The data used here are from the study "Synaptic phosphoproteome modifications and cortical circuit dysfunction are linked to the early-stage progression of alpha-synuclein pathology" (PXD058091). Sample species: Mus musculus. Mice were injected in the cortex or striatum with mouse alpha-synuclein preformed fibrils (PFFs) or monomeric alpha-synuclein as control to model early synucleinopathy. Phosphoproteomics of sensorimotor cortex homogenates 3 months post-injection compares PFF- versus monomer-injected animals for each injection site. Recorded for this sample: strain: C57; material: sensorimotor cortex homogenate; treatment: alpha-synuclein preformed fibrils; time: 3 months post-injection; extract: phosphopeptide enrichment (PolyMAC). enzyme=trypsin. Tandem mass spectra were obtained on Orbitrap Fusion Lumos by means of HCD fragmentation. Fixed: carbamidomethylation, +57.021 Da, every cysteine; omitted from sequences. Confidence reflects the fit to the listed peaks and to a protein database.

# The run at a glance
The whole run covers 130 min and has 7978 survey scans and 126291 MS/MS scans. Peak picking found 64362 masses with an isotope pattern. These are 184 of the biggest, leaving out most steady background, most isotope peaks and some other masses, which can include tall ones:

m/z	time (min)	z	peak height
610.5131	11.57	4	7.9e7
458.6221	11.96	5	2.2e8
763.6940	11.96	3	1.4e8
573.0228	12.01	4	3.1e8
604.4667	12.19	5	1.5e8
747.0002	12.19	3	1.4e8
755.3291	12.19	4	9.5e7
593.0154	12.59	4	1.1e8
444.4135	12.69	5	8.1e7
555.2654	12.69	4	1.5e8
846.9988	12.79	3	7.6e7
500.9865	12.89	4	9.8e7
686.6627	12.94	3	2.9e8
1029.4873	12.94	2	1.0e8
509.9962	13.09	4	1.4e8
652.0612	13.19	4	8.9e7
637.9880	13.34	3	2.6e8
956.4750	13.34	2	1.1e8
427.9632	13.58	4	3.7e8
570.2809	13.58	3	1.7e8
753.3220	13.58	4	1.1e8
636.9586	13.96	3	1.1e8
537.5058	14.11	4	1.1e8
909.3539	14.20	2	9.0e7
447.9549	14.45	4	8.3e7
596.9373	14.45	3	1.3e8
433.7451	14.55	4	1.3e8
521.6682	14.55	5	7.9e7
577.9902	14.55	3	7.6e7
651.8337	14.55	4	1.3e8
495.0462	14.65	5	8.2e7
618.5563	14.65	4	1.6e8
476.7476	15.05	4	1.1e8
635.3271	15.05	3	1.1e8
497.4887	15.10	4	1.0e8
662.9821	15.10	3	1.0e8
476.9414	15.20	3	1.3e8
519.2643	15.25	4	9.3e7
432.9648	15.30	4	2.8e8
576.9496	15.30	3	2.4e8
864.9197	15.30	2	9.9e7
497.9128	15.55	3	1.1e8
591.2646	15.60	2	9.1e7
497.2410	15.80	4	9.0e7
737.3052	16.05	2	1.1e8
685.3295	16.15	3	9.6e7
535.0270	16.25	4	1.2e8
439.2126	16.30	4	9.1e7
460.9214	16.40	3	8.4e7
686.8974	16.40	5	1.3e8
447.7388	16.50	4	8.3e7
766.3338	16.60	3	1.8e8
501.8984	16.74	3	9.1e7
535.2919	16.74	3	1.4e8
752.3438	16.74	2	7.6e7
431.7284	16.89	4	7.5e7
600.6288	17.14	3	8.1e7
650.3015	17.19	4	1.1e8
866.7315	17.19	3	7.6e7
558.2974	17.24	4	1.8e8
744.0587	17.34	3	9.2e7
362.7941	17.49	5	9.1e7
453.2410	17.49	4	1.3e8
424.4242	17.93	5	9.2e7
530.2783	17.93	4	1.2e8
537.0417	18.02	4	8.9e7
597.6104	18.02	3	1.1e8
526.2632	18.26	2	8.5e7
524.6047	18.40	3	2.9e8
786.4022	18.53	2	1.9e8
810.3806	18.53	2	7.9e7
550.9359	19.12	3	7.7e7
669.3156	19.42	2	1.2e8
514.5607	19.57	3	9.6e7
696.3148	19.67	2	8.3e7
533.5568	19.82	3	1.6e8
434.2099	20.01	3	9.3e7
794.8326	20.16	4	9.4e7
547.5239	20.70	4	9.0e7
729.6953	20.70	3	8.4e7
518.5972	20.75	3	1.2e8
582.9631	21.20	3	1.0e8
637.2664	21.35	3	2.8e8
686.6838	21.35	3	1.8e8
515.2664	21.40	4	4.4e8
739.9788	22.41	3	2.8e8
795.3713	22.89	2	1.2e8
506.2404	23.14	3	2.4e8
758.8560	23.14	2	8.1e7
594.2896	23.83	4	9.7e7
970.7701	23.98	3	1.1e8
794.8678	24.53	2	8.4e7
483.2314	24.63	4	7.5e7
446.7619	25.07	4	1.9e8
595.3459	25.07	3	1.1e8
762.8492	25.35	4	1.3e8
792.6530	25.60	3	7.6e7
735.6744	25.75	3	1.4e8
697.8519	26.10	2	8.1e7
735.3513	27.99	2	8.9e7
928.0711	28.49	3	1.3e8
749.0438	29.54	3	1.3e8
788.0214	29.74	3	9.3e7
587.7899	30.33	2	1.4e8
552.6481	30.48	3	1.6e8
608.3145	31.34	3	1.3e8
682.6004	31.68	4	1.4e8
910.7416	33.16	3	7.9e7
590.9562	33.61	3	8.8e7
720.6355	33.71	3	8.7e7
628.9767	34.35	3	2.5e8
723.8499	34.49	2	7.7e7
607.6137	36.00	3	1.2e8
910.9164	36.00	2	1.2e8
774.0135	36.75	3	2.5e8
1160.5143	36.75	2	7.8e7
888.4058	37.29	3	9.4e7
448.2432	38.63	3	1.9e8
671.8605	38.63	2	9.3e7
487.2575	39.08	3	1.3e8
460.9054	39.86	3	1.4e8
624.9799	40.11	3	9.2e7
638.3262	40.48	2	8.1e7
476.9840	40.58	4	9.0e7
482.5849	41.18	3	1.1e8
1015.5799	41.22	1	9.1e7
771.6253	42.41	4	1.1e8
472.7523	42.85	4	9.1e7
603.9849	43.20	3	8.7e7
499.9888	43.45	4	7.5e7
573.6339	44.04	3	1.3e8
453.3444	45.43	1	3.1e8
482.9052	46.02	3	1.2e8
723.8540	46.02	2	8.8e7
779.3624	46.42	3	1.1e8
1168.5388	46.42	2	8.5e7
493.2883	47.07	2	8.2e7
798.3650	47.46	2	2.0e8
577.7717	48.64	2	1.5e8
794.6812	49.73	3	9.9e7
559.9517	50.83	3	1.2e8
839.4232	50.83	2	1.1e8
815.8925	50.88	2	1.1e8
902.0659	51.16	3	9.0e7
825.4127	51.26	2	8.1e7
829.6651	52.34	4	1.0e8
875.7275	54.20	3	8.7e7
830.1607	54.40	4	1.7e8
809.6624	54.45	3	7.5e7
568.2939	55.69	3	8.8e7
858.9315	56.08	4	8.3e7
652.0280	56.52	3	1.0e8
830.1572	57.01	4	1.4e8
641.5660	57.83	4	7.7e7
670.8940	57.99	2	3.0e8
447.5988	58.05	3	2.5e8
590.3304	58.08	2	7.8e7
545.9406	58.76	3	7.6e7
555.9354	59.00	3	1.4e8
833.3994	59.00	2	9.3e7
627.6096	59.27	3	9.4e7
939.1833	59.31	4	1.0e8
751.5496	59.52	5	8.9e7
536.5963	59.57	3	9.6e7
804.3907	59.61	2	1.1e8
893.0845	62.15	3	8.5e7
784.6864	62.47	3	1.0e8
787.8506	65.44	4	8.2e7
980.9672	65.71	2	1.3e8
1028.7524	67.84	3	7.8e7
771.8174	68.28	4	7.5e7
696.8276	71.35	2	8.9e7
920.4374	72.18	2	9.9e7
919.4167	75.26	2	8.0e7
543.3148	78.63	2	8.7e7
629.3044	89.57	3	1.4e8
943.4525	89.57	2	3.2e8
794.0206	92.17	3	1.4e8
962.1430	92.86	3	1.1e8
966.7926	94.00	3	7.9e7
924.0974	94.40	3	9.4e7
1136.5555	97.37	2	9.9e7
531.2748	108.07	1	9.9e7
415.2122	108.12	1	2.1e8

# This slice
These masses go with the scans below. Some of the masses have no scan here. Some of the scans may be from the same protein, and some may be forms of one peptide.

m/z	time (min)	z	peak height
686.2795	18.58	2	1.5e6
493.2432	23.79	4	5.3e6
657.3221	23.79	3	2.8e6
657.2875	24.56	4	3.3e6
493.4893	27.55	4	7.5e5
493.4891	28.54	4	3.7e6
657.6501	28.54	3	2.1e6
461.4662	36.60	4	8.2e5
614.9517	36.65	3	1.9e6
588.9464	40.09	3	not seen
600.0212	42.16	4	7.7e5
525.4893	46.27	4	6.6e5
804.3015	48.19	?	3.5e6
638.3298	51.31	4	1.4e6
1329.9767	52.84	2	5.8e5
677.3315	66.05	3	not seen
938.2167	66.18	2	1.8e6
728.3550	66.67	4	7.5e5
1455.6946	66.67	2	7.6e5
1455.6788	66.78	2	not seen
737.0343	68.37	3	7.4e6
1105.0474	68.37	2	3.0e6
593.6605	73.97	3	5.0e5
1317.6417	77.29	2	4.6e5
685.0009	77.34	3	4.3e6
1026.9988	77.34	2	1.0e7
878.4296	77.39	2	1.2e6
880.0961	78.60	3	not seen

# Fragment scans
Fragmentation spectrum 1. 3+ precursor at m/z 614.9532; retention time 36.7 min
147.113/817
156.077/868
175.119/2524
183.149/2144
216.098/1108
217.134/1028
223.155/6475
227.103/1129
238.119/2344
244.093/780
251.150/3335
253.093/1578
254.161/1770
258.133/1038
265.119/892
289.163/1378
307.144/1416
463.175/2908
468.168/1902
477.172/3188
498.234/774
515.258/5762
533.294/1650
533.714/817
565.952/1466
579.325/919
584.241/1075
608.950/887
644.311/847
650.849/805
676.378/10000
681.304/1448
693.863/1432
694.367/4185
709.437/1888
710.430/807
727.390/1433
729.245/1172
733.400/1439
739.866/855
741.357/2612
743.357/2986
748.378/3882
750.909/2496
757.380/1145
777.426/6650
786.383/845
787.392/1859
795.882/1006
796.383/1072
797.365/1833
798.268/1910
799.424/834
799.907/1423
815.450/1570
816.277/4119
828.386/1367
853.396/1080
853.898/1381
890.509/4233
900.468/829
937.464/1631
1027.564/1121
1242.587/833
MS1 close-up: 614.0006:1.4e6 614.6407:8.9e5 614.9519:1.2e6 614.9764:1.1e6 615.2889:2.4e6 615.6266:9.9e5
Explained peaks: 175.119 [y1]; 253.093 [b2]; 468.168 [b8-H2O++]; 477.172 [b8++]; 533.714 [b9++]; 579.325 [y5]; 584.241 [b10++]; 608.950 [prec-H2O+++]; 676.378 [y6]; 729.245 [b6]; 777.426 [y7]; 795.882 [y14++]; 796.383 [y14++ iso1]; 798.268 [b7-H2O]; 816.277 [b7]; 853.396 [y15++]; 853.898 [y15++ iso1]; 890.509 [y8]; 1027.564 [y9]
What it could be:
1. HN(deam)NCMASHLTPAVYAR [near certain, 98%]

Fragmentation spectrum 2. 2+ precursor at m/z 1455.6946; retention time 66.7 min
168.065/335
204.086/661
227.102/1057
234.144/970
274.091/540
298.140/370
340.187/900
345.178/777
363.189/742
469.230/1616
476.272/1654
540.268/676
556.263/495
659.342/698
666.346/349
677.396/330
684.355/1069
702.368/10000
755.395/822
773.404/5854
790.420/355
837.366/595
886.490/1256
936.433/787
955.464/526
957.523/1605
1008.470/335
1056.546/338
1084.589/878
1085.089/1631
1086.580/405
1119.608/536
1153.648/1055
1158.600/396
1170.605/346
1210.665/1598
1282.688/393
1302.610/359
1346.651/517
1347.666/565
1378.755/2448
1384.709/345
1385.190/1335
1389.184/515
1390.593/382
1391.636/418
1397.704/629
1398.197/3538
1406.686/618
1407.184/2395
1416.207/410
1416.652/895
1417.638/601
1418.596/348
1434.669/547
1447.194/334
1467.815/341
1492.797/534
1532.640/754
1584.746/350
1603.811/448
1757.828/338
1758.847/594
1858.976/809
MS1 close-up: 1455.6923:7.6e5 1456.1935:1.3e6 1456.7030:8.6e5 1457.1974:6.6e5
Explained peaks: 227.102 [int PE]; 234.144 [y2]; 298.140 [int APE]; 340.187 [int PEL]; 345.178 [y3-H2O]; 363.189 [y3]; 469.230 [int PELE]; 476.272 [y4]; 556.263 [int PELES]; 684.355 [y6-H2O]; 702.368 [y6]; 755.395 [y7-H2O]; 773.404 [y7]; 886.490 [y8]; 957.523 [y9]; 1084.589 [y21++]; 1085.089 [y21++ iso1]; 1153.648 [y11]; 1210.665 [y12]; 1347.666 [y25++]; 1378.755 [y14]; 1390.593 [a12]; 1406.686 [prec-H3PO4++]; 1418.596 [b12]; 1434.669 [b13-H3PO4]; 1447.194 [prec-NH3++]; 1492.797 [y15]; 1532.640 [b13]; 1603.811 [y16-NH3]; 1858.976 [y18]
What it could be:
1. SEEETS(ph)PLVTHQNPAGPVAIAPELESK [toss-up, 45%]
2. S(ph)EEETSPLVTHQNPAGPVAIAPELESK [toss-up, 40%]
3. SEEET(ph)SPLVTHQNPAGPVAIAPELESK [long shot, 15%]
The peaks do not settle the modification site.

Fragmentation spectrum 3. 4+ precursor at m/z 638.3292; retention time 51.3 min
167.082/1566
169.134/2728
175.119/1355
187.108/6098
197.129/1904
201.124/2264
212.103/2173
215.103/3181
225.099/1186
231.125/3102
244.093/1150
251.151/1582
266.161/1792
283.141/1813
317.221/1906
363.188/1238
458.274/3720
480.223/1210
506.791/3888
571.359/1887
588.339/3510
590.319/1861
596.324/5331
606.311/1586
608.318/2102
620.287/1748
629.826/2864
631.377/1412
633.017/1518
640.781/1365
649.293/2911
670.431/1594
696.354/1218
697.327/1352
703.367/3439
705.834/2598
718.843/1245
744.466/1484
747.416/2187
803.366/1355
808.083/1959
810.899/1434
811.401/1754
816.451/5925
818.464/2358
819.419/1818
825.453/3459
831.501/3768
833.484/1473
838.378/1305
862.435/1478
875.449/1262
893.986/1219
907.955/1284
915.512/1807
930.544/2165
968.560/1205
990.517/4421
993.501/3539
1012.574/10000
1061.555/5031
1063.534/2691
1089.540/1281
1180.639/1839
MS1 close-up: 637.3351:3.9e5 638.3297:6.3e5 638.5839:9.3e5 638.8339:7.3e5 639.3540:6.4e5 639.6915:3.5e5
Explained peaks: 266.161 [b2]; 317.221 [y3]; 480.223 [int HDNI]; 506.791 [y10++]; 588.339 [y6]; 606.311 [y22++++]; 608.318 [b5]; 640.781 [b11-NH3++]; 649.293 [b11++]; 703.367 [y7]; 705.834 [b12++]; 808.083 [y22+++]; 816.451 [y8]; 907.955 [y17++]; 1012.574 [y10]
What it could be:
1. KHDNIKDDSEDLKPVIDGVDGIK [very likely, 90%]
Looks chimeric with: KHLEINPDHSIIETLR, charge 3, m/z 639.02; its peaks: 175.119 [y1]; 631.377 [y5]; 744.466 [y6]; 831.501 [y7]; 968.560 [y8]; 1180.639 [y10]

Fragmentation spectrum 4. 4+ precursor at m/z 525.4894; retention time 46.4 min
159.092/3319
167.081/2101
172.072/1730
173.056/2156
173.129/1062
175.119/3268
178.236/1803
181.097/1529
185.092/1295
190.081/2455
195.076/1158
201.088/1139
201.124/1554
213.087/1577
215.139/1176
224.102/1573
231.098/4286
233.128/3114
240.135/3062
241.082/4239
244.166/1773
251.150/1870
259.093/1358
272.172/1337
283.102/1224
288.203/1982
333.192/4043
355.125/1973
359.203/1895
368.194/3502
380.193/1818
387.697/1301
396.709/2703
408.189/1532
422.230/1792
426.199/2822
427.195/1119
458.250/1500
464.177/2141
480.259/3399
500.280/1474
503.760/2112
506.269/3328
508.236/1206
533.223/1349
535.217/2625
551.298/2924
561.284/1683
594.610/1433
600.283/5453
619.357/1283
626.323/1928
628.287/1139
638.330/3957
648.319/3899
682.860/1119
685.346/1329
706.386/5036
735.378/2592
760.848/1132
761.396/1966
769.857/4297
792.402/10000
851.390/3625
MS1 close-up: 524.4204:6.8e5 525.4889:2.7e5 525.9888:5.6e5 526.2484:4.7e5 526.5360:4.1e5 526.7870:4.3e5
Explained peaks: 173.056 [b2]; 175.119 [y1]; 272.172 [y2]; 283.102 [b3-H2O]; 359.203 [y3]; 422.230 [y7++]; 503.760 [y8++]; 506.269 [y4]; 600.283 [y14+++]; 619.357 [y5]; 706.386 [y6]; 760.848 [y12-H2O++]; 769.857 [y12++]; 851.390 [y13++]
What it could be:
1. DGQPYCEKDYHSLFSPR [near certain, 99%]

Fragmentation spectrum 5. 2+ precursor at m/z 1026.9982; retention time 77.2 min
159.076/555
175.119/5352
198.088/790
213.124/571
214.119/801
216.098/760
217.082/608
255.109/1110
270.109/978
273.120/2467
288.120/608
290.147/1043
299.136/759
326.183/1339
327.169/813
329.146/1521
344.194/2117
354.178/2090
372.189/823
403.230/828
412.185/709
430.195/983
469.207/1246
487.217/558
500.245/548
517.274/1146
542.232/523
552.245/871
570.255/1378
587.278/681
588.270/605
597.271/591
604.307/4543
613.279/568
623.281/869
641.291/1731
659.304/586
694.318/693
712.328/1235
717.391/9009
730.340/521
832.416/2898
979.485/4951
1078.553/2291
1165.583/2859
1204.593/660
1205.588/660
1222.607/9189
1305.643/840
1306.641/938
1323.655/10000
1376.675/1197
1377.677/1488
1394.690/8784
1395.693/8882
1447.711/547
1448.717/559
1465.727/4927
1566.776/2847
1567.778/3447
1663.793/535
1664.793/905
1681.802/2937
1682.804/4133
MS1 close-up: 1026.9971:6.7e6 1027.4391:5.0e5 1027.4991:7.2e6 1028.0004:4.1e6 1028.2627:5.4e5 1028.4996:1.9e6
Explained peaks: 159.076 [b2]; 175.119 [y1]; 198.088 [b3-H2O]; 214.119 [int GGV]; 216.098 [b3]; 217.082 [int DT]; 255.109 [b4-H2O]; 270.109 [int DTA-H2O]; 273.120 [b4]; 288.120 [int DTA]; 290.147 [y2]; 329.146 [int GGVD]; 344.194 [a5]; 354.178 [b5-H2O]; 372.189 [b5]; 403.230 [y3]; 430.195 [int DISN]; 469.207 [b6-H2O]; 487.217 [b6]; 500.245 [y4-NH3]; 517.274 [y4]; 570.255 [b7-H2O]; 587.278 [y5-NH3]; 588.270 [b7]; 604.307 [y5]; 641.291 [b8-H2O]; 659.304 [b8]; 712.328 [b9-H2O]; 717.391 [y6]; 730.340 [b9]; 832.416 [y7]; 979.485 [y8]; 1078.553 [y9]; 1165.583 [y10]; 1204.593 [y11-H2O]; 1205.588 [y11-NH3]; 1222.607 [y11]; 1305.643 [y12-H2O]; 1306.641 [y12-NH3]; 1323.655 [y12]; 1376.675 [y13-H2O]; 1377.677 [y13-NH3]; 1394.690 [y13]; 1395.693 [y13 iso1]; 1447.711 [y14-H2O]; 1448.717 [y14-NH3]; 1465.727 [y14]; 1566.776 [y15]; 1567.778 [y15 iso1]; 1663.793 [y16-H2O]; 1664.793 [y16-NH3]; 1681.802 [y16]; 1682.804 [y16 iso1]
What it could be:
1. GTGGVDTAATGSVFDISNLDR [near certain, 99%]

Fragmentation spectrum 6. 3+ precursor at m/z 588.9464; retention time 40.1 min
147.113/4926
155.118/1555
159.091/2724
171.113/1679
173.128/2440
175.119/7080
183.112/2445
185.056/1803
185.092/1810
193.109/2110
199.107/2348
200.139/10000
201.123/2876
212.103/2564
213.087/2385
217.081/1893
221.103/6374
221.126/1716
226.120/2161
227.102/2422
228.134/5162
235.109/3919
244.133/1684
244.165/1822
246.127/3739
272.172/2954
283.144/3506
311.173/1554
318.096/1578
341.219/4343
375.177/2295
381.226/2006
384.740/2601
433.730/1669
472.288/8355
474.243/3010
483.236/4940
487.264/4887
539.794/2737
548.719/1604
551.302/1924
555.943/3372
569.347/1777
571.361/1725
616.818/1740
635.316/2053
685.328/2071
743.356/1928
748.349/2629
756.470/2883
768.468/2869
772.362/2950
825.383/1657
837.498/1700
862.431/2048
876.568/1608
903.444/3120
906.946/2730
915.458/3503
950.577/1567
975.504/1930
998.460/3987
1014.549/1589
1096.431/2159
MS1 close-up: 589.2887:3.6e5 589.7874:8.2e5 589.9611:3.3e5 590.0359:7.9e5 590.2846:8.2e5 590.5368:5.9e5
Explained peaks: 175.119 [y1]; 200.139 [a2]; 228.134 [b2]; 244.133 [y4++]; 341.219 [b3]; 487.264 [y4]; 548.719 [y9++]; 685.328 [y6-H3PO4]; 772.362 [y7-H3PO4]; 998.460 [y9-H3PO4]; 1096.431 [y9]
What it could be:
1. NILVQTPESES(ph)PQSR [very likely, 85%]
2. NILVQTPES(ph)ESPQSR [long shot, 10%]
The peaks do not settle the modification site.

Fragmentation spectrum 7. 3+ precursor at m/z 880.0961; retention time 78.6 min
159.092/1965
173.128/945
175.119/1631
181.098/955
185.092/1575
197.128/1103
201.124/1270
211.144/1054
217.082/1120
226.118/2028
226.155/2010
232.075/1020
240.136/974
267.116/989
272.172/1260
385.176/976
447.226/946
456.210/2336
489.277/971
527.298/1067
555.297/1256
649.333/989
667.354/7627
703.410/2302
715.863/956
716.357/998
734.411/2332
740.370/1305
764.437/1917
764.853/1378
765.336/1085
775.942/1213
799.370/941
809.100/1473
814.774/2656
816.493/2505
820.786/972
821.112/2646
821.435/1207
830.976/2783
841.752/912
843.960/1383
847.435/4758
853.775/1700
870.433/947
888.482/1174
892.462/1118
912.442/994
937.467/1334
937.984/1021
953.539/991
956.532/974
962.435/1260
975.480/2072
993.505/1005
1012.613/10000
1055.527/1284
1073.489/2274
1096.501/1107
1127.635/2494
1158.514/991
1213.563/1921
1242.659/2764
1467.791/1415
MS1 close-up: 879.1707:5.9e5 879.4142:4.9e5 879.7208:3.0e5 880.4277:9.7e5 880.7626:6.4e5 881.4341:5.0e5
Explained peaks: 173.128 [int LS-CO]; 175.119 [y1]; 197.128 [int PV]; 201.124 [int LS]; 226.118 [int PQ]; 226.155 [int PK]; 456.210 [int PKDD]; 489.277 [y4]; 527.298 [b5]; 667.354 [b7-H3PO4]; 703.410 [y6]; 734.411 [y13++]; 764.853 [b14-H3PO4++]; 765.336 [b7]; 775.942 [y14-H3PO4++]; 816.493 [y7]; 847.435 [prec-H3PO4+++]; 888.482 [y16-H3PO4++]; 892.462 [b9-H3PO4]; 937.467 [y16++]; 1012.613 [y9]; 1073.489 [b10-H3PO4]; 1127.635 [y10]; 1242.659 [y11]; 1467.791 [y13]
What it could be:
1. APTTRGT(ph)PQT(ph)PKDDPVLTLLSNR [very likely, 90%]
2. APTT(ph)RGTPQT(ph)PKDDPVLTLLSNR [long shot, 5%]
The peaks do not settle the modification site.

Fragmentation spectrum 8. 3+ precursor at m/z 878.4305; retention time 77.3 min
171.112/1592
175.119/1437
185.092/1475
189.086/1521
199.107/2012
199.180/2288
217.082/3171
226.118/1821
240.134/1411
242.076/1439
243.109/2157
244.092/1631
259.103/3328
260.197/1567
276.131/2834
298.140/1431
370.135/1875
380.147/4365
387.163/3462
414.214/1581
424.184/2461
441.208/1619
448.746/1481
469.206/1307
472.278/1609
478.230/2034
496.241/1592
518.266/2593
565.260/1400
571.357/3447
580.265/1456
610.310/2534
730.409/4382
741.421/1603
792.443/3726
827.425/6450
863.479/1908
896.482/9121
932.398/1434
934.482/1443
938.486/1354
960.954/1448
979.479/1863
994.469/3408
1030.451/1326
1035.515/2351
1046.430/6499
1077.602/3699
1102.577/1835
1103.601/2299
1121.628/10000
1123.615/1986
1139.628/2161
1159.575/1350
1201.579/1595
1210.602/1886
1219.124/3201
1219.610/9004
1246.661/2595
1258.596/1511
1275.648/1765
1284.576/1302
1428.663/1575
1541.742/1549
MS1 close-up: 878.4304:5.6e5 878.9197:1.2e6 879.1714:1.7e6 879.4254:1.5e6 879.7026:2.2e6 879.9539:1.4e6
Explained peaks: 175.119 [y1]; 199.107 [a2]; 496.241 [b5-H2O]; 518.266 [y9++]; 571.357 [y5]; 610.310 [y11++]; 741.421 [y7-H3PO4]; 1035.515 [y9]; 1046.430 [b10]; 1121.628 [y11-H3PO4]; 1219.610 [y11]; 1284.576 [b13-NH3]
What it could be:
1. EPTSVSDSENIAAIPSPVTS(ph)PVLSR [likely, 75%]
2. EPTSVSDSENIAAIPSPVT(ph)SPVLSR [long shot, 15%]
The peaks do not settle the modification site.

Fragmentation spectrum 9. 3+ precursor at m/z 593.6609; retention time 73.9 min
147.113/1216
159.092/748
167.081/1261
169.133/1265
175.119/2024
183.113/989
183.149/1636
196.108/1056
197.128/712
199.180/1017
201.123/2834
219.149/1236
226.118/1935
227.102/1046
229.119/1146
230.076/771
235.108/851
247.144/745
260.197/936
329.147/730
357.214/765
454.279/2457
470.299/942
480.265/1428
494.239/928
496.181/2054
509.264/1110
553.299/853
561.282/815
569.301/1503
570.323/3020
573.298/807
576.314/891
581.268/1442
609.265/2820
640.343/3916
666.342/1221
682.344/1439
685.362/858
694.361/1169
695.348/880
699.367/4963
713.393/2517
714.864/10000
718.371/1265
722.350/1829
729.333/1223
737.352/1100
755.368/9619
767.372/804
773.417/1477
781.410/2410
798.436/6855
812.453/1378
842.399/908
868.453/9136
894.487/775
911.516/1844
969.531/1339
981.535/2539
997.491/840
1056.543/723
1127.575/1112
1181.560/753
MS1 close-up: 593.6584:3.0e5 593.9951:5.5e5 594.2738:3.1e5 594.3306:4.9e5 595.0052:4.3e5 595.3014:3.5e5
Explained peaks: 147.113 [y1]; 201.123 [a2]; 229.119 [b2]; 230.076 [int DN]; 260.197 [y2]; 329.147 [int DNV]; 357.214 [b3]; 454.279 [y4]; 470.299 [b4]; 569.301 [y5]; 570.323 [b10++]; 640.343 [y6]; 682.344 [b6-NH3]; 699.367 [b6]; 737.352 [y7-H2O]; 755.368 [y7]; 781.410 [b7-NH3]; 798.436 [b7]; 868.453 [y8]; 894.487 [b8-NH3]; 911.516 [b8]; 981.535 [y9]
What it could be:
1. DLKLDNVLLDADGHIK [near certain, 99%]

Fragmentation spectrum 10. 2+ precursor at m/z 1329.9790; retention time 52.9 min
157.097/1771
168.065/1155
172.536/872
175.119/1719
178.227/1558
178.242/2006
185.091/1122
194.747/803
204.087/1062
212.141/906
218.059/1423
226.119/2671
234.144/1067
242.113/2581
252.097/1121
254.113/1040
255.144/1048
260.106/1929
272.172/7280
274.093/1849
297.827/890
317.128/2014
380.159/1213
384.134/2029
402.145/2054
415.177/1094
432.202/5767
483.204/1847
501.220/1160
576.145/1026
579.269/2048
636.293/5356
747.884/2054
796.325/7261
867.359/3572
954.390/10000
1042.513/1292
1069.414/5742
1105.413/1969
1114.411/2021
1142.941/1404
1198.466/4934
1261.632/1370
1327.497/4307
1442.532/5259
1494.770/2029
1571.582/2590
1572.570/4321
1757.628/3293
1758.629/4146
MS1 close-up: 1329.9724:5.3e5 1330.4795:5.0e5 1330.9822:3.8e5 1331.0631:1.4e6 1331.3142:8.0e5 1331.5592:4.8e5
Explained peaks: 157.097 [int PS-CO]; 175.119 [y1]; 185.091 [int PS]; 218.059 [int CG]; 242.113 [int GPS]; 255.144 [y2-NH3]; 260.106 [b2]; 272.172 [y2]; 317.128 [b3]; 402.145 [int CGPS]; 415.177 [y3-NH3]; 432.202 [y3]; 483.204 [b5-H2O]; 579.269 [y4]; 636.293 [y5]; 796.325 [y6]; 867.359 [y7]; 954.390 [y8]; 1069.414 [y9]; 1198.466 [y10]; 1327.497 [y11]; 1442.532 [y12]; 1571.582 [y13]; 1757.628 [y15]; 1758.629 [y15 iso1]
What it could be:
1. VCGPSSS(ph)FGEEDEEDSACGFCPR [toss-up, 40%]
2. VCGPSS(ph)SFGEEDEEDSACGFCPR [long shot, 30%]
3. VCGPS(ph)SSFGEEDEEDSACGFCPR [long shot, 25%]
The peaks do not settle the modification site.

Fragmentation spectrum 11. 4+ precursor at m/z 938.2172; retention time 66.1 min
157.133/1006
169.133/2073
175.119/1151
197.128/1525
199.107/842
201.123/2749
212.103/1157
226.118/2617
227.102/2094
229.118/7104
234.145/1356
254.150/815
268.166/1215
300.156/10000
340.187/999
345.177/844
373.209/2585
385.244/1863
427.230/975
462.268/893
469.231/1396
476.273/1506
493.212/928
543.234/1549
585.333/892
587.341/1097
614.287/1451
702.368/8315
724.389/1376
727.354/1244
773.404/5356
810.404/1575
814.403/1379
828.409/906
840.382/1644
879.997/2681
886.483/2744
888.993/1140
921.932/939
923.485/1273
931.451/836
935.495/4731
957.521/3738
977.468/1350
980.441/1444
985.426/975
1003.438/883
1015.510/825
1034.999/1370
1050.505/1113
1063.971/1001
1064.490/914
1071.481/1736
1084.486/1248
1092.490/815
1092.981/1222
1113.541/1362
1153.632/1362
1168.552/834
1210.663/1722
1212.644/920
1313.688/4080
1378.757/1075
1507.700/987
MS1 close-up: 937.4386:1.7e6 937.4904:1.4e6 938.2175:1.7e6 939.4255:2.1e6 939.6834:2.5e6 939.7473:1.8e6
Explained peaks: 169.133 [int PV-CO]; 197.128 [int PV]; 199.107 [int PE-CO]; 201.123 [a2]; 212.103 [int PN]; 226.118 [int PAG]; 227.102 [int PE]; 229.118 [b2]; 234.145 [y2]; 254.150 [int GPV]; 268.166 [int PVA]; 300.156 [b3]; 340.187 [int PEL]; 345.177 [y3-H2O]; 427.230 [int PNSK]; 469.231 [int PELE]; 476.273 [y4]; 702.368 [y6]; 773.404 [y7]; 886.483 [y8]; 931.451 [b26+++]; 957.521 [y9]; 1153.632 [y11]; 1210.663 [y12]; 1378.757 [y14]
What it could be:
1. VEAIPNSKSEEETS(ph)PLVTHQNPAGPVAIAPELESK with an M+1 precursor [toss-up, 50%]
2. VEAIPNSKS(ph)EEETSPLVTHQNPAGPVAIAPELESK with an M+1 precursor [long shot, 15%]
3. VEAIPNS(ph)KSEEETSPLVTHQNPAGPVAIAPELESK with an M+1 precursor [long shot, 15%]
4. VEAIPNSKSEEET(ph)SPLVTHQNPAGPVAIAPELESK with an M+1 precursor [long shot, 10%]
5. none of these [long shot, 10%]
The peaks do not settle the modification site.

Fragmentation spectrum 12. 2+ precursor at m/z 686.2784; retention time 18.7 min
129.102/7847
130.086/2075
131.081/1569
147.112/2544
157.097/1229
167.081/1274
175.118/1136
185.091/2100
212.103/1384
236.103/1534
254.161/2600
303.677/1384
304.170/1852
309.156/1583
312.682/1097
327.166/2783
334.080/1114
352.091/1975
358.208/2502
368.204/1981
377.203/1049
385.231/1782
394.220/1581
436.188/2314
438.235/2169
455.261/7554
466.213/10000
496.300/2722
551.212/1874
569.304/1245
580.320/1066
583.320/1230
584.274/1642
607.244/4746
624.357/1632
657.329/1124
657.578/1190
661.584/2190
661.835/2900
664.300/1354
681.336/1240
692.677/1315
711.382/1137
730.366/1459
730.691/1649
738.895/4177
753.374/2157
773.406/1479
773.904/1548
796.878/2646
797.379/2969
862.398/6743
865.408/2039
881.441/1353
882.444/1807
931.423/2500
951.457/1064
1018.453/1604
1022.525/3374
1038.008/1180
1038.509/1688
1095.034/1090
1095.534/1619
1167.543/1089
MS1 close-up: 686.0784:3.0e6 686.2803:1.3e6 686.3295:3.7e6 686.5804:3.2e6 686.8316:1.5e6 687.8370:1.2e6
Explained peaks: 129.102 [y1-H2O]; 130.086 [y1-NH3]; 131.081 [a2]; 147.112 [y1]; 334.080 [int PSS(ph)-H2O]; 352.091 [int PSS(ph)]; 436.188 [y3]; 466.213 [y8-H3PO4++]; 551.212 [y4]; 607.244 [y10++]; 664.300 [y5]; 862.398 [y7]; 931.423 [y8-H3PO4]; 1018.453 [y9-H3PO4]
What it could be:
1. SAPSS(ph)PTLDCEK [near certain, 98%]

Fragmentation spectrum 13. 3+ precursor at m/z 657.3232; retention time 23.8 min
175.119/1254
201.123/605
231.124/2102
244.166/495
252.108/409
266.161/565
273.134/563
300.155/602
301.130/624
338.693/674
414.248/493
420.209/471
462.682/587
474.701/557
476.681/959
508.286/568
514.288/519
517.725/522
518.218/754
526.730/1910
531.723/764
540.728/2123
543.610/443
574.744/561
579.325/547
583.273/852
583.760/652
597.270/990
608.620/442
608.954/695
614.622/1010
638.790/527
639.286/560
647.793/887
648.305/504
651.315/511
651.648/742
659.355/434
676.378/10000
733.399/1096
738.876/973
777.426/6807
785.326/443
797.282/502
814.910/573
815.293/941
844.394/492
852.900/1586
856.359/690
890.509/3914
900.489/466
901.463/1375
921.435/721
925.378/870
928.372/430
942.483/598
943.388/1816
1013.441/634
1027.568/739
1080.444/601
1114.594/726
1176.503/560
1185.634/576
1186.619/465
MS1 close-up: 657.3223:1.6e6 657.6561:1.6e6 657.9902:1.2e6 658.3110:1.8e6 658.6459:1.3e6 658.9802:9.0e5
Relative to scan 1, this peptide measures about 127.11 Da heavier. Shared peaks include scan 1's y1, y5, y6, y7, y8 and y9. Shifted by that mass, divided by the ion's charge: that scan's b6 to 856.359 (b7 here), b7 to 943.388 (b8 here), b8++ to 540.728 (b9++ here), b9++ to 597.270 (b10++ here), b10++ to 647.793 (b11++ here).
Explained peaks: 175.119 [y1]; 252.108 [int HN]; 266.161 [b2]; 338.693 [y6++]; 508.286 [y4]; 514.288 [y9++]; 531.723 [b9-H2O++]; 540.728 [b9++]; 579.325 [y5]; 597.270 [b10++]; 614.622 [y16+++]; 638.790 [b11-H2O++]; 639.286 [b11-NH3++]; 647.793 [b11++]; 651.315 [prec-H2O+++]; 651.648 [prec-NH3+++]; 659.355 [y6-NH3]; 676.378 [y6]; 777.426 [y7]; 785.326 [b6]; 844.394 [y15-NH3++]; 852.900 [y15++]; 856.359 [b7]; 890.509 [y8]; 921.435 [y16++]; 925.378 [b8-H2O]; 943.388 [b8]; 1027.568 [y9]; 1080.444 [b9]; 1114.594 [y10]; 1176.503 [b10-NH3]; 1185.634 [y11]
What it could be:
1. KHNNCMASHLTPAVYAR [near certain, 99%]

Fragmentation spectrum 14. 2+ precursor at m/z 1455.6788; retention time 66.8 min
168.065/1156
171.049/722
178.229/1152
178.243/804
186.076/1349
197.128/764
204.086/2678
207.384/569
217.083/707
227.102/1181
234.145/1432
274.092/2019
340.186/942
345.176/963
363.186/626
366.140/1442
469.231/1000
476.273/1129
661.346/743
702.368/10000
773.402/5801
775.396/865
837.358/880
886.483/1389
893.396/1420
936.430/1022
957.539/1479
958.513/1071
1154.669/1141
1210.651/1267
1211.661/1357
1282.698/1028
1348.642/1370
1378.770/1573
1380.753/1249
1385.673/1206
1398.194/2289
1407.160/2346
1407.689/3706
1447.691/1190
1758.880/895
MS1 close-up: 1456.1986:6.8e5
Explained peaks: 217.083 [b2]; 234.145 [y2]; 340.186 [int PEL]; 345.176 [y3-H2O]; 363.186 [y3]; 469.231 [int PELE]; 476.273 [y4]; 702.368 [y6]; 773.402 [y7]; 886.483 [y8]; 957.539 [y9]; 1210.651 [y12]; 1211.661 [y12 iso1]; 1378.770 [y14]
What it could be:
1. SEEETS(ph)PLVTHQNPAGPVAIAPELESK [long shot, 35%]
2. SEEETSPLVT(ph)HQNPAGPVAIAPELESK [long shot, 25%]
3. S(ph)EEETSPLVTHQNPAGPVAIAPELESK [long shot, 15%]
4. SEEET(ph)SPLVTHQNPAGPVAIAPELESK [long shot, 15%]
The peaks do not settle the modification site.

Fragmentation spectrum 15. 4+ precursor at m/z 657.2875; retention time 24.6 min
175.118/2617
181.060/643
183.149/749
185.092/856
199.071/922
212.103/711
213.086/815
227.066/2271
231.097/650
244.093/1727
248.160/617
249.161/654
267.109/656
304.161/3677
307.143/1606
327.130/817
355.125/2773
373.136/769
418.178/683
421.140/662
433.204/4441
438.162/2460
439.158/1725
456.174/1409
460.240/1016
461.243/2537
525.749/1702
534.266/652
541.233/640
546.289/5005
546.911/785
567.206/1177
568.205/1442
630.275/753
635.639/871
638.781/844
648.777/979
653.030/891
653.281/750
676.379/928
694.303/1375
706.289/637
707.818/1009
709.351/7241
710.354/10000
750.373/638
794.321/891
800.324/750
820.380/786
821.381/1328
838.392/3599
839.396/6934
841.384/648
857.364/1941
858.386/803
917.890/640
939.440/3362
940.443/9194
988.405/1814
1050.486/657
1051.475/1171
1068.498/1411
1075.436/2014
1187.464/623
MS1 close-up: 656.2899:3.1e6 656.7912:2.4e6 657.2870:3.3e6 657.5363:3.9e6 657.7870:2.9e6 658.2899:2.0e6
Explained peaks: 307.143 [y2]; 418.178 [y3-NH3]; 534.266 [y4]; 546.911 [b14+++]; 653.030 [prec-NH3++++]; 653.281 [prec-NH3++++ iso1]; 694.303 [y5]; 707.818 [b12++]; 800.324 [y19+++]; 857.364 [y6]; 917.890 [y14++]; 988.405 [y7]; 1075.436 [y8]
What it could be:
1. KVSTCTDHELENHSMYCVQCK [very likely, 90%]
Looks chimeric with: EDQTEYLEER, charge 2, m/z 656.29; its peaks: 175.118 [y1]; 304.161 [y2]; 373.136 [b3]; 433.204 [y3]; 546.289 [y4]; 709.351 [y5]; 838.392 [y6]; 939.440 [y7]

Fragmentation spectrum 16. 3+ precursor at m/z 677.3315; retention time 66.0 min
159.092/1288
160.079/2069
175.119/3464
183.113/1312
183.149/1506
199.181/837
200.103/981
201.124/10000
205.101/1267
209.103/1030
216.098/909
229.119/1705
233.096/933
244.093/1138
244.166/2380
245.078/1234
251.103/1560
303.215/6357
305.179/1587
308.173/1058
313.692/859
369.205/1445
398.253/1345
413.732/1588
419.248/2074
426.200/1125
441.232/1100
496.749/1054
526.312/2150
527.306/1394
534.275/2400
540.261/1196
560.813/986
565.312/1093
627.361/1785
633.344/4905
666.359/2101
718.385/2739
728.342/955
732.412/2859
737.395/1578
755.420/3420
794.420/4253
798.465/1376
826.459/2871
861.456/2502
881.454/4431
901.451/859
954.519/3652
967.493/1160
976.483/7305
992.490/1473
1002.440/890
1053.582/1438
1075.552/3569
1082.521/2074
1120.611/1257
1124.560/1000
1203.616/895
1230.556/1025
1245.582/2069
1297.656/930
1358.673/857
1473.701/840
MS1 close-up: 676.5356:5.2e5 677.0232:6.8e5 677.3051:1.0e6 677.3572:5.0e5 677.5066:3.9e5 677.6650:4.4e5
Explained peaks: 201.124 [a2]; 229.119 [b2]; 244.166 [y2]; 426.200 [b5-H2O]; 728.342 [y12-H2O++]; 901.451 [y16++]; 967.493 [y8]; 1082.521 [y9]; 1245.582 [y10]; 1358.673 [y11]; 1473.701 [y12]
What it could be:
1. DLGGTLDLYDTDEHLQPK [very likely, 90%]
Looks chimeric with: RLQQTQAQVDEVVDIMR, charge 3, m/z 677.02; its peaks: 175.119 [y1]; 398.253 [b3]; 419.248 [y3]; 526.312 [b4]; 534.275 [y4]; 627.361 [b5]; 633.344 [y5]; 732.412 [y6]; 755.420 [b6]; 826.459 [b7]; 861.456 [y7]; 954.519 [b8]; 976.483 [y8]; 1075.552 [y9]; 1203.616 [y10]; 1297.656 [b11]

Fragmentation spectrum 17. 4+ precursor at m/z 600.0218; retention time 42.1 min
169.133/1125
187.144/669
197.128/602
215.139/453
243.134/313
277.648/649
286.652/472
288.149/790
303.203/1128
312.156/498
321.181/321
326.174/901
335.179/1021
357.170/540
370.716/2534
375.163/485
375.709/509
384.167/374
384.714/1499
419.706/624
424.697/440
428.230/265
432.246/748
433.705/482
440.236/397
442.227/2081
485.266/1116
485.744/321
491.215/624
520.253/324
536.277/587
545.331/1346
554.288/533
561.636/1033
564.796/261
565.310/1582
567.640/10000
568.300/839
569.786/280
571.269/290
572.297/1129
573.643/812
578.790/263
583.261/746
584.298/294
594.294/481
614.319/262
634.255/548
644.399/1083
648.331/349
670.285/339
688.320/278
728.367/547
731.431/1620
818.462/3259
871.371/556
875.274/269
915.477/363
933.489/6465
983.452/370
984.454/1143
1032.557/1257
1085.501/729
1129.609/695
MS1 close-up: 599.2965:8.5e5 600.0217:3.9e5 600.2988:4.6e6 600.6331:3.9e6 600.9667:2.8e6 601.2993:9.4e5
Explained peaks: 440.236 [y4]; 520.253 [y9++]; 568.300 [y5]; 584.298 [y10++]; 688.320 [b12-H3PO4++]; 875.274 [b7]
What it could be:
1. RSS(ph)S(ph)PAELELKDDLQQAHGR [toss-up, 45%]
2. RS(ph)SS(ph)PAELELKDDLQQAHGR [long shot, 35%]
3. RS(ph)S(ph)SPAELELKDDLQQAHGR [long shot, 10%]
The peaks do not settle the modification site.

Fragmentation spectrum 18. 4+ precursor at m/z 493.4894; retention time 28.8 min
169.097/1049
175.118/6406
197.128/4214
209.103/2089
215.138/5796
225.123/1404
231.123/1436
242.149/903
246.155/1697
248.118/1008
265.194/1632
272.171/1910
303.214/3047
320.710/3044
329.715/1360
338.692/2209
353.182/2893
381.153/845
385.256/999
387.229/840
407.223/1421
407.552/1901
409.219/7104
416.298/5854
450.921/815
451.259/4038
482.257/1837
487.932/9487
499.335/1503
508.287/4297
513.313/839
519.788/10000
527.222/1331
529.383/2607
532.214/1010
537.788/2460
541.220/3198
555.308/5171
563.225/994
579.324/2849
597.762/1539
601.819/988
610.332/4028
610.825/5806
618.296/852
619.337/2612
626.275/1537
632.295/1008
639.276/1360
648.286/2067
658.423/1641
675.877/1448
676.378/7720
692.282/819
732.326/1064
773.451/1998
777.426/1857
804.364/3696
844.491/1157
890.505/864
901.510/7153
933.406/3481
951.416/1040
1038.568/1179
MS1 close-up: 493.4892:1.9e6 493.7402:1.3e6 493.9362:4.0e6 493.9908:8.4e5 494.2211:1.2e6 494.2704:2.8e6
Against scan 13, this peptide measures about 0.98 Da heavier. Shared peaks include scan 13's y1, y4, y5, y6, y6++, y7 and y8. Moved by the same mass, divided by the ion's charge: scan 13's b9++ to 541.220, b10++ to 597.762, b11++ to 648.286.
Explained peaks: 175.118 [y1]; 246.155 [y2]; 248.118 [b4++]; 338.692 [y6++]; 409.219 [y3]; 508.287 [y4]; 532.214 [b9-H2O++]; 541.220 [b9++]; 579.324 [y5]; 597.762 [b10++]; 639.276 [b11-H2O++]; 648.286 [b11++]; 676.378 [y6]; 732.326 [b13++]; 777.426 [y7]; 890.505 [y8]
What it could be:
1. KHNN(deam)CMASHLTPAVYAR [toss-up, 50%]
2. KHN(deam)NCMASHLTPAVYAR [toss-up, 45%]
The peaks do not settle the modification site.

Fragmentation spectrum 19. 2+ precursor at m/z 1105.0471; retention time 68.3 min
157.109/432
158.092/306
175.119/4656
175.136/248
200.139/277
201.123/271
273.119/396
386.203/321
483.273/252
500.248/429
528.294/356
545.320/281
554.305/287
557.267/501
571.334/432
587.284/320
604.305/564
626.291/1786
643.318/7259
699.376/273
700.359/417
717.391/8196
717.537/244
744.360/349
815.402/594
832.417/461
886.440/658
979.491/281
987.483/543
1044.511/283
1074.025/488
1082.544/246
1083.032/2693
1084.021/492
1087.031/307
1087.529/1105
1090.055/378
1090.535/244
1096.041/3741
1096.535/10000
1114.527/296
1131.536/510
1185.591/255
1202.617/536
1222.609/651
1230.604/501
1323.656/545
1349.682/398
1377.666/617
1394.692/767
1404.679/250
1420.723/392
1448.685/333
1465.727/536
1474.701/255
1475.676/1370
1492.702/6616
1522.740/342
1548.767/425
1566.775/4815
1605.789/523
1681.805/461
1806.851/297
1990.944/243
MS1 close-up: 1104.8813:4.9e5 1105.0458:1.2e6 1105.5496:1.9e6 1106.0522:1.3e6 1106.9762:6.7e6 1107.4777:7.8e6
Against scan 5, the neutral mass is about 156.10 Da heavier. Recurring here: that scan's y7, y8, y11, y12, y13, y14, y15 and y16. Shifted by that mass: that scan's b5 to 528.294 (b6 here), b6 to 643.318 (b7 here), b7 to 744.360 (b8 here), b8 to 815.402 (b9 here), b9 to 886.440 (b10 here).
Explained peaks: 157.109 [y1-H2O]; 158.092 [y1-NH3]; 175.119 [y1]; 201.123 [int IS]; 273.119 [y2-NH3]; 386.203 [y3-NH3]; 500.248 [y4-NH3]; 528.294 [b6]; 557.267 [b13-H2O++]; 587.284 [y5-NH3]; 604.305 [y5]; 626.291 [b7-NH3]; 643.318 [b7]; 699.376 [y6-H2O]; 700.359 [y6-NH3]; 717.391 [y6]; 744.360 [b8]; 815.402 [b9]; 832.417 [y7]; 886.440 [b10]; 979.491 [y8]; 987.483 [b11]; 1044.511 [b12]; 1096.041 [prec-H2O++]; 1096.535 [prec-NH3++]; 1114.527 [b13-NH3]; 1131.536 [b13]; 1202.617 [a14]; 1222.609 [y11]; 1230.604 [b14]; 1323.656 [y12]; 1349.682 [a15]; 1377.666 [b15]; 1394.692 [y13]; 1448.685 [y14-NH3]; 1465.727 [y14]; 1474.701 [b16-H2O]; 1475.676 [b16-NH3]; 1492.702 [b16]; 1548.767 [y15-H2O]; 1566.775 [y15]; 1605.789 [b17]; 1681.805 [y16]; 1806.851 [b19]
What it could be:
1. RGTGGVDTAATGSVFDISNLDR [near certain, 99%]

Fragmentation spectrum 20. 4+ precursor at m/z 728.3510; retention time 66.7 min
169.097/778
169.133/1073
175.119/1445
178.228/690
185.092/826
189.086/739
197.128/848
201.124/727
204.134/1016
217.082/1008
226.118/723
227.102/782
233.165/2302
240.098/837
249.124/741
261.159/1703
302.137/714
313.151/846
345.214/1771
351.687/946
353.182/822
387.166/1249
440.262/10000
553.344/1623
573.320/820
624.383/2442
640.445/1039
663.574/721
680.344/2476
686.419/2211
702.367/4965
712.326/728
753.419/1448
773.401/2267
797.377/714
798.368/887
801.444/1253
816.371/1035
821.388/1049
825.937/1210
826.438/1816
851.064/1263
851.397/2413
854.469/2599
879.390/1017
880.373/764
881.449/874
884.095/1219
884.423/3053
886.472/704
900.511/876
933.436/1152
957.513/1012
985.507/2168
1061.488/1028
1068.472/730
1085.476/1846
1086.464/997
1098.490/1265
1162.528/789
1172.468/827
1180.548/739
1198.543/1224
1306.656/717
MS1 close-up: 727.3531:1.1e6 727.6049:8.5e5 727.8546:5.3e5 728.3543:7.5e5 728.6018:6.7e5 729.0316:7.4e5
Explained peaks: 189.086 [a2]; 217.082 [b2]; 351.687 [y6++]; 702.367 [y6]; 773.401 [y7]; 879.390 [b16++]; 886.472 [y8]; 957.513 [y9]
What it could be:
1. SEEETS(ph)PLVTHQNPAGPVAIAPELESK [toss-up, 45%]
2. SEEET(ph)SPLVTHQNPAGPVAIAPELESK [long shot, 5%]
3. none of these [toss-up, 50%]
The peaks do not settle the modification site.

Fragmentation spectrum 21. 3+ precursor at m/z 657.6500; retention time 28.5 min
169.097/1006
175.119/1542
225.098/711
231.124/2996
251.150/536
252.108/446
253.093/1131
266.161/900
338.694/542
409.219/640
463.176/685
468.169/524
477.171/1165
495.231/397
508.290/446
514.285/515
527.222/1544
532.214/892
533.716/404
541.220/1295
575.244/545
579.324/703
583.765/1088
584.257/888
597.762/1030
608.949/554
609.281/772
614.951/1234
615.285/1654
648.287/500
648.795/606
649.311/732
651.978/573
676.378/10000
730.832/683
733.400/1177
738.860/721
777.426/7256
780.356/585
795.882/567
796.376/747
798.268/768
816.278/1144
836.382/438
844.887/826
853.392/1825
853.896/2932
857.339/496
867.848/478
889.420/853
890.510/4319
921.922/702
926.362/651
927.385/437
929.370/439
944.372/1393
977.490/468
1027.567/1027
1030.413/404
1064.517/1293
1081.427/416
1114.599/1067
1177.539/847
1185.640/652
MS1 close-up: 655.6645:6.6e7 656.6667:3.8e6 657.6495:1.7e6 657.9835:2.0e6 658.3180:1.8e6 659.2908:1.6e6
Relative to scan 13, the neutral mass is about 0.98 Da heavier. Shared peaks include scan 13's y6, y6++, y7, y8, y9, y9++, y10 and y11. Moved by the same mass, divided by the ion's charge: that scan's b7 to 857.339, b8 to 944.372, b9 to 1081.427, b9++ to 541.220, b10++ to 597.762.
Explained peaks: 169.097 [int PA]; 175.119 [y1]; 225.098 [int SH]; 251.150 [int HL]; 252.108 [int HN]; 266.161 [b2]; 338.694 [y6++]; 409.219 [y3]; 495.231 [b4]; 508.290 [y4]; 514.285 [y9++]; 532.214 [b9-H2O++]; 541.220 [b9++]; 579.324 [y5]; 597.762 [b10++]; 614.951 [y16+++]; 615.285 [y16+++ iso1]; 648.287 [b11++]; 651.978 [prec-NH3+++]; 676.378 [y6]; 738.860 [y13++]; 777.426 [y7]; 796.376 [y14++]; 844.887 [y15-NH3++]; 853.392 [y15++]; 853.896 [y15++ iso1]; 857.339 [b7]; 890.510 [y8]; 921.922 [y16++]; 926.362 [b8-H2O]; 944.372 [b8]; 1027.567 [y9]; 1081.427 [b9]; 1114.599 [y10]; 1185.640 [y11]
What it could be:
1. KHNN(deam)CMASHLTPAVYAR [toss-up, 55%]
2. KHN(deam)NCMASHLTPAVYAR [toss-up, 45%]
The peaks do not settle the modification site.

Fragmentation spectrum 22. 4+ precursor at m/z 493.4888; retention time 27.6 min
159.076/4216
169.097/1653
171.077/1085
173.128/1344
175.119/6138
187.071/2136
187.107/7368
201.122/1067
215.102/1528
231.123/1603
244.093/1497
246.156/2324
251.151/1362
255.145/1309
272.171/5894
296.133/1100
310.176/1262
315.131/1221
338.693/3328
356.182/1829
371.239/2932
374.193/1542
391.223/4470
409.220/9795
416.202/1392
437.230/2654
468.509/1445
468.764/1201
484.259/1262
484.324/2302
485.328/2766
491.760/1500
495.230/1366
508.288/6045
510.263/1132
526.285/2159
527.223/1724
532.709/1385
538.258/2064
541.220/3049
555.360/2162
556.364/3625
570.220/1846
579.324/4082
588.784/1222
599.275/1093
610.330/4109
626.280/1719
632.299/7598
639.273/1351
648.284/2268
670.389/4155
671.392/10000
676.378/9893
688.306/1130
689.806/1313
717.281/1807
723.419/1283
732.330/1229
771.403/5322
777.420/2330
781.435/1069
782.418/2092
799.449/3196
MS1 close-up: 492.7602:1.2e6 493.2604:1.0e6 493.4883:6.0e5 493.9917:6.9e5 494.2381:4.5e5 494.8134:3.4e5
Relative to scan 13, this peptide measures about 0.98 Da heavier. The peaks in common include that scan's y1, y4, y5, y6, y6++ and y7. Shifted by that mass, divided by the ion's charge: that scan's b9++ to 541.220, b11++ to 648.284.
Explained peaks: 175.119 [y1]; 246.156 [y2]; 296.133 [int ASH]; 338.693 [y6++]; 409.220 [y3]; 495.230 [b4]; 508.288 [y4]; 532.709 [b9-NH3++]; 541.220 [b9++]; 579.324 [y5]; 639.273 [b11-H2O++]; 648.284 [b11++]; 676.378 [y6]; 732.330 [b13++]; 777.420 [y7]
What it could be:
1. KHNN(deam)CMASHLTPAVYAR [toss-up, 55%]
2. KHN(deam)NCMASHLTPAVYAR [toss-up, 40%]
The peaks do not settle the modification site.

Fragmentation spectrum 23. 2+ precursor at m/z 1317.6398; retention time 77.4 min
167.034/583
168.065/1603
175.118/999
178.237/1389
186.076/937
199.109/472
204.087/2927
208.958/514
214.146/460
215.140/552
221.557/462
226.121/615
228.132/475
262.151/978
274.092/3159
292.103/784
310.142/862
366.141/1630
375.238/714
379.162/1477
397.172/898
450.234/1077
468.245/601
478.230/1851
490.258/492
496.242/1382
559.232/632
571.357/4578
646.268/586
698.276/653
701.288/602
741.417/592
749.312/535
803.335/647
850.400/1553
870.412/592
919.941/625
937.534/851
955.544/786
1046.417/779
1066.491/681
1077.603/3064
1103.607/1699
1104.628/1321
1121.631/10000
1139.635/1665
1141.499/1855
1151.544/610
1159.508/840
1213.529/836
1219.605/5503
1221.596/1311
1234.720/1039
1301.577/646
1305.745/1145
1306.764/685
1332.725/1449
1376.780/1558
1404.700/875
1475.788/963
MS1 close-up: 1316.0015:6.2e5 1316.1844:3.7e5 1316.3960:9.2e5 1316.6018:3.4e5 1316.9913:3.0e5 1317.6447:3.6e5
Explained peaks: 175.118 [y1]; 199.109 [a2]; 228.132 [int NI]; 262.151 [y2]; 310.142 [b3-H2O]; 375.238 [y3]; 397.172 [b4-H2O]; 496.242 [b5-H2O]; 571.357 [y5]; 741.417 [y7-H3PO4]; 803.335 [b8]; 937.534 [y9-H3PO4]; 1046.417 [b10]; 1121.631 [y11-H3PO4]; 1141.499 [b11-H2O]; 1159.508 [b11]; 1213.529 [b12-NH3]; 1219.605 [y11]; 1234.720 [y12-H3PO4]; 1301.577 [b13]; 1305.745 [y13-H3PO4]; 1376.780 [y14-H3PO4]
What it could be:
1. EPTSVSDSENIAAIPSPVTS(ph)PVLSR with an M+1 precursor [very likely, 85%]
2. EPTSVSDSENIAAIPS(ph)PVTSPVLSR with an M+1 precursor [long shot, 10%]
3. EPTSVSDSENIAAIPSPVT(ph)SPVLSR with an M+1 precursor [long shot, 5%]
The peaks do not settle the modification site.

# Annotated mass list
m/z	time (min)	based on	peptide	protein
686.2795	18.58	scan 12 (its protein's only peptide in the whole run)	SAPSS(ph)PTLDCEK	Ndel1 (rests on one peptide)
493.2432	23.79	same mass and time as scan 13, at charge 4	KHNNCMASHLTPAVYAR	Ckmt1
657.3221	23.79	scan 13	KHNNCMASHLTPAVYAR	Ckmt1
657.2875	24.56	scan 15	KVSTCTDHELENHSMYCVQCK	Trim9
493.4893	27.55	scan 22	KHNN(deam)CMASHLTPAVYAR (site uncertain)	Ckmt1
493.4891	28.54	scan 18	KHNN(deam)CMASHLTPAVYAR (site uncertain)	Ckmt1
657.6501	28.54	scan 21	KHNN(deam)CMASHLTPAVYAR (site uncertain)	Ckmt1
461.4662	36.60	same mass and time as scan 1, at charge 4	HN(deam)NCMASHLTPAVYAR	Ckmt1
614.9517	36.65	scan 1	HN(deam)NCMASHLTPAVYAR	Ckmt1
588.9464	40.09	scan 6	NILVQTPESES(ph)PQSR (site uncertain)	Trim9
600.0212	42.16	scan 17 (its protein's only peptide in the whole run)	RSS(ph)S(ph)PAELELKDDLQQAHGR (site uncertain)	Ralgapa2 (rests on one peptide)
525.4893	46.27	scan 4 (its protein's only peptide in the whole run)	DGQPYCEKDYHSLFSPR	Pxn (rests on one peptide)
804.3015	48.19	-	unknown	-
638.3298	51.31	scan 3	KHDNIKDDSEDLKPVIDGVDGIK	Prkcz
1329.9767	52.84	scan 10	VCGPSSS(ph)FGEEDEEDSACGFCPR (site uncertain)	Ddhd1
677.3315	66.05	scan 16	DLGGTLDLYDTDEHLQPK	Ogfod1
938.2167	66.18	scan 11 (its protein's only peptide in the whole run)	VEAIPNSKSEEETS(ph)PLVTHQNPAGPVAIAPELESK with an M+1 precursor (site uncertain)	Slc1a4 (rests on one peptide)
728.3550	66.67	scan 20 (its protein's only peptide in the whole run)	SEEETS(ph)PLVTHQNPAGPVAIAPELESK (only a guess)	Slc1a4, if the peptide is right (rests on one peptide)
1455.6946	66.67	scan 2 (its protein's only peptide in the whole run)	SEEETS(ph)PLVTHQNPAGPVAIAPELESK (site uncertain)	Slc1a4 (rests on one peptide)
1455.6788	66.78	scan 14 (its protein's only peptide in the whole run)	SEEETS(ph)PLVTHQNPAGPVAIAPELESK (site uncertain)	Slc1a4 (rests on one peptide)
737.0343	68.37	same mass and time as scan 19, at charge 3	RGTGGVDTAATGSVFDISNLDR	Ckmt1
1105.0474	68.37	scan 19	RGTGGVDTAATGSVFDISNLDR	Ckmt1
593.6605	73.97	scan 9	DLKLDNVLLDADGHIK	Prkcz
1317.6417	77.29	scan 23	EPTSVSDSENIAAIPSPVTS(ph)PVLSR with an M+1 precursor (site uncertain)	Ddhd1
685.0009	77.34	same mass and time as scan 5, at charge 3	GTGGVDTAATGSVFDISNLDR	Ckmt1
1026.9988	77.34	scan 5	GTGGVDTAATGSVFDISNLDR	Ckmt1
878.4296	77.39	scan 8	EPTSVSDSENIAAIPSPVTS(ph)PVLSR (site uncertain)	Ddhd1
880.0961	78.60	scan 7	APTTRGT(ph)PQT(ph)PKDDPVLTLLSNR (site uncertain)	Cnnm1

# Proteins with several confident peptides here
- Scans 1, 5, 13, 18, 19, 21 and 22: 4 peptides of Creatine kinase U-type, mitochondrial (Ckmt1, P30275). These scans cover residues 59-75 and 354-375 of its 418 residues.
- Scans 2, 11 and 14: 2 peptides of Neutral amino acid transporter A (Slc1a4, O35874). These scans cover residues 494-528 of its 532 residues. Scan 20 may belong here too.
- Scans 3 and 9: 2 peptides of Protein kinase C zeta type (Prkcz, Q02956). These scans cover residues 220-242 and 376-391 of its 592 residues.
- Scans 6 and 15: 2 peptides of E3 ubiquitin-protein ligase TRIM9 (Trim9, Q8C7M3). These scans cover residues 36-50 and 225-245 of its 817 residues.
- Scans 8, 10 and 23: 2 peptides of DDHD domain containing 1 (Ddhd1, F8WIJ5). These scans cover residues 202-224 and 726-750 of its 918 residues.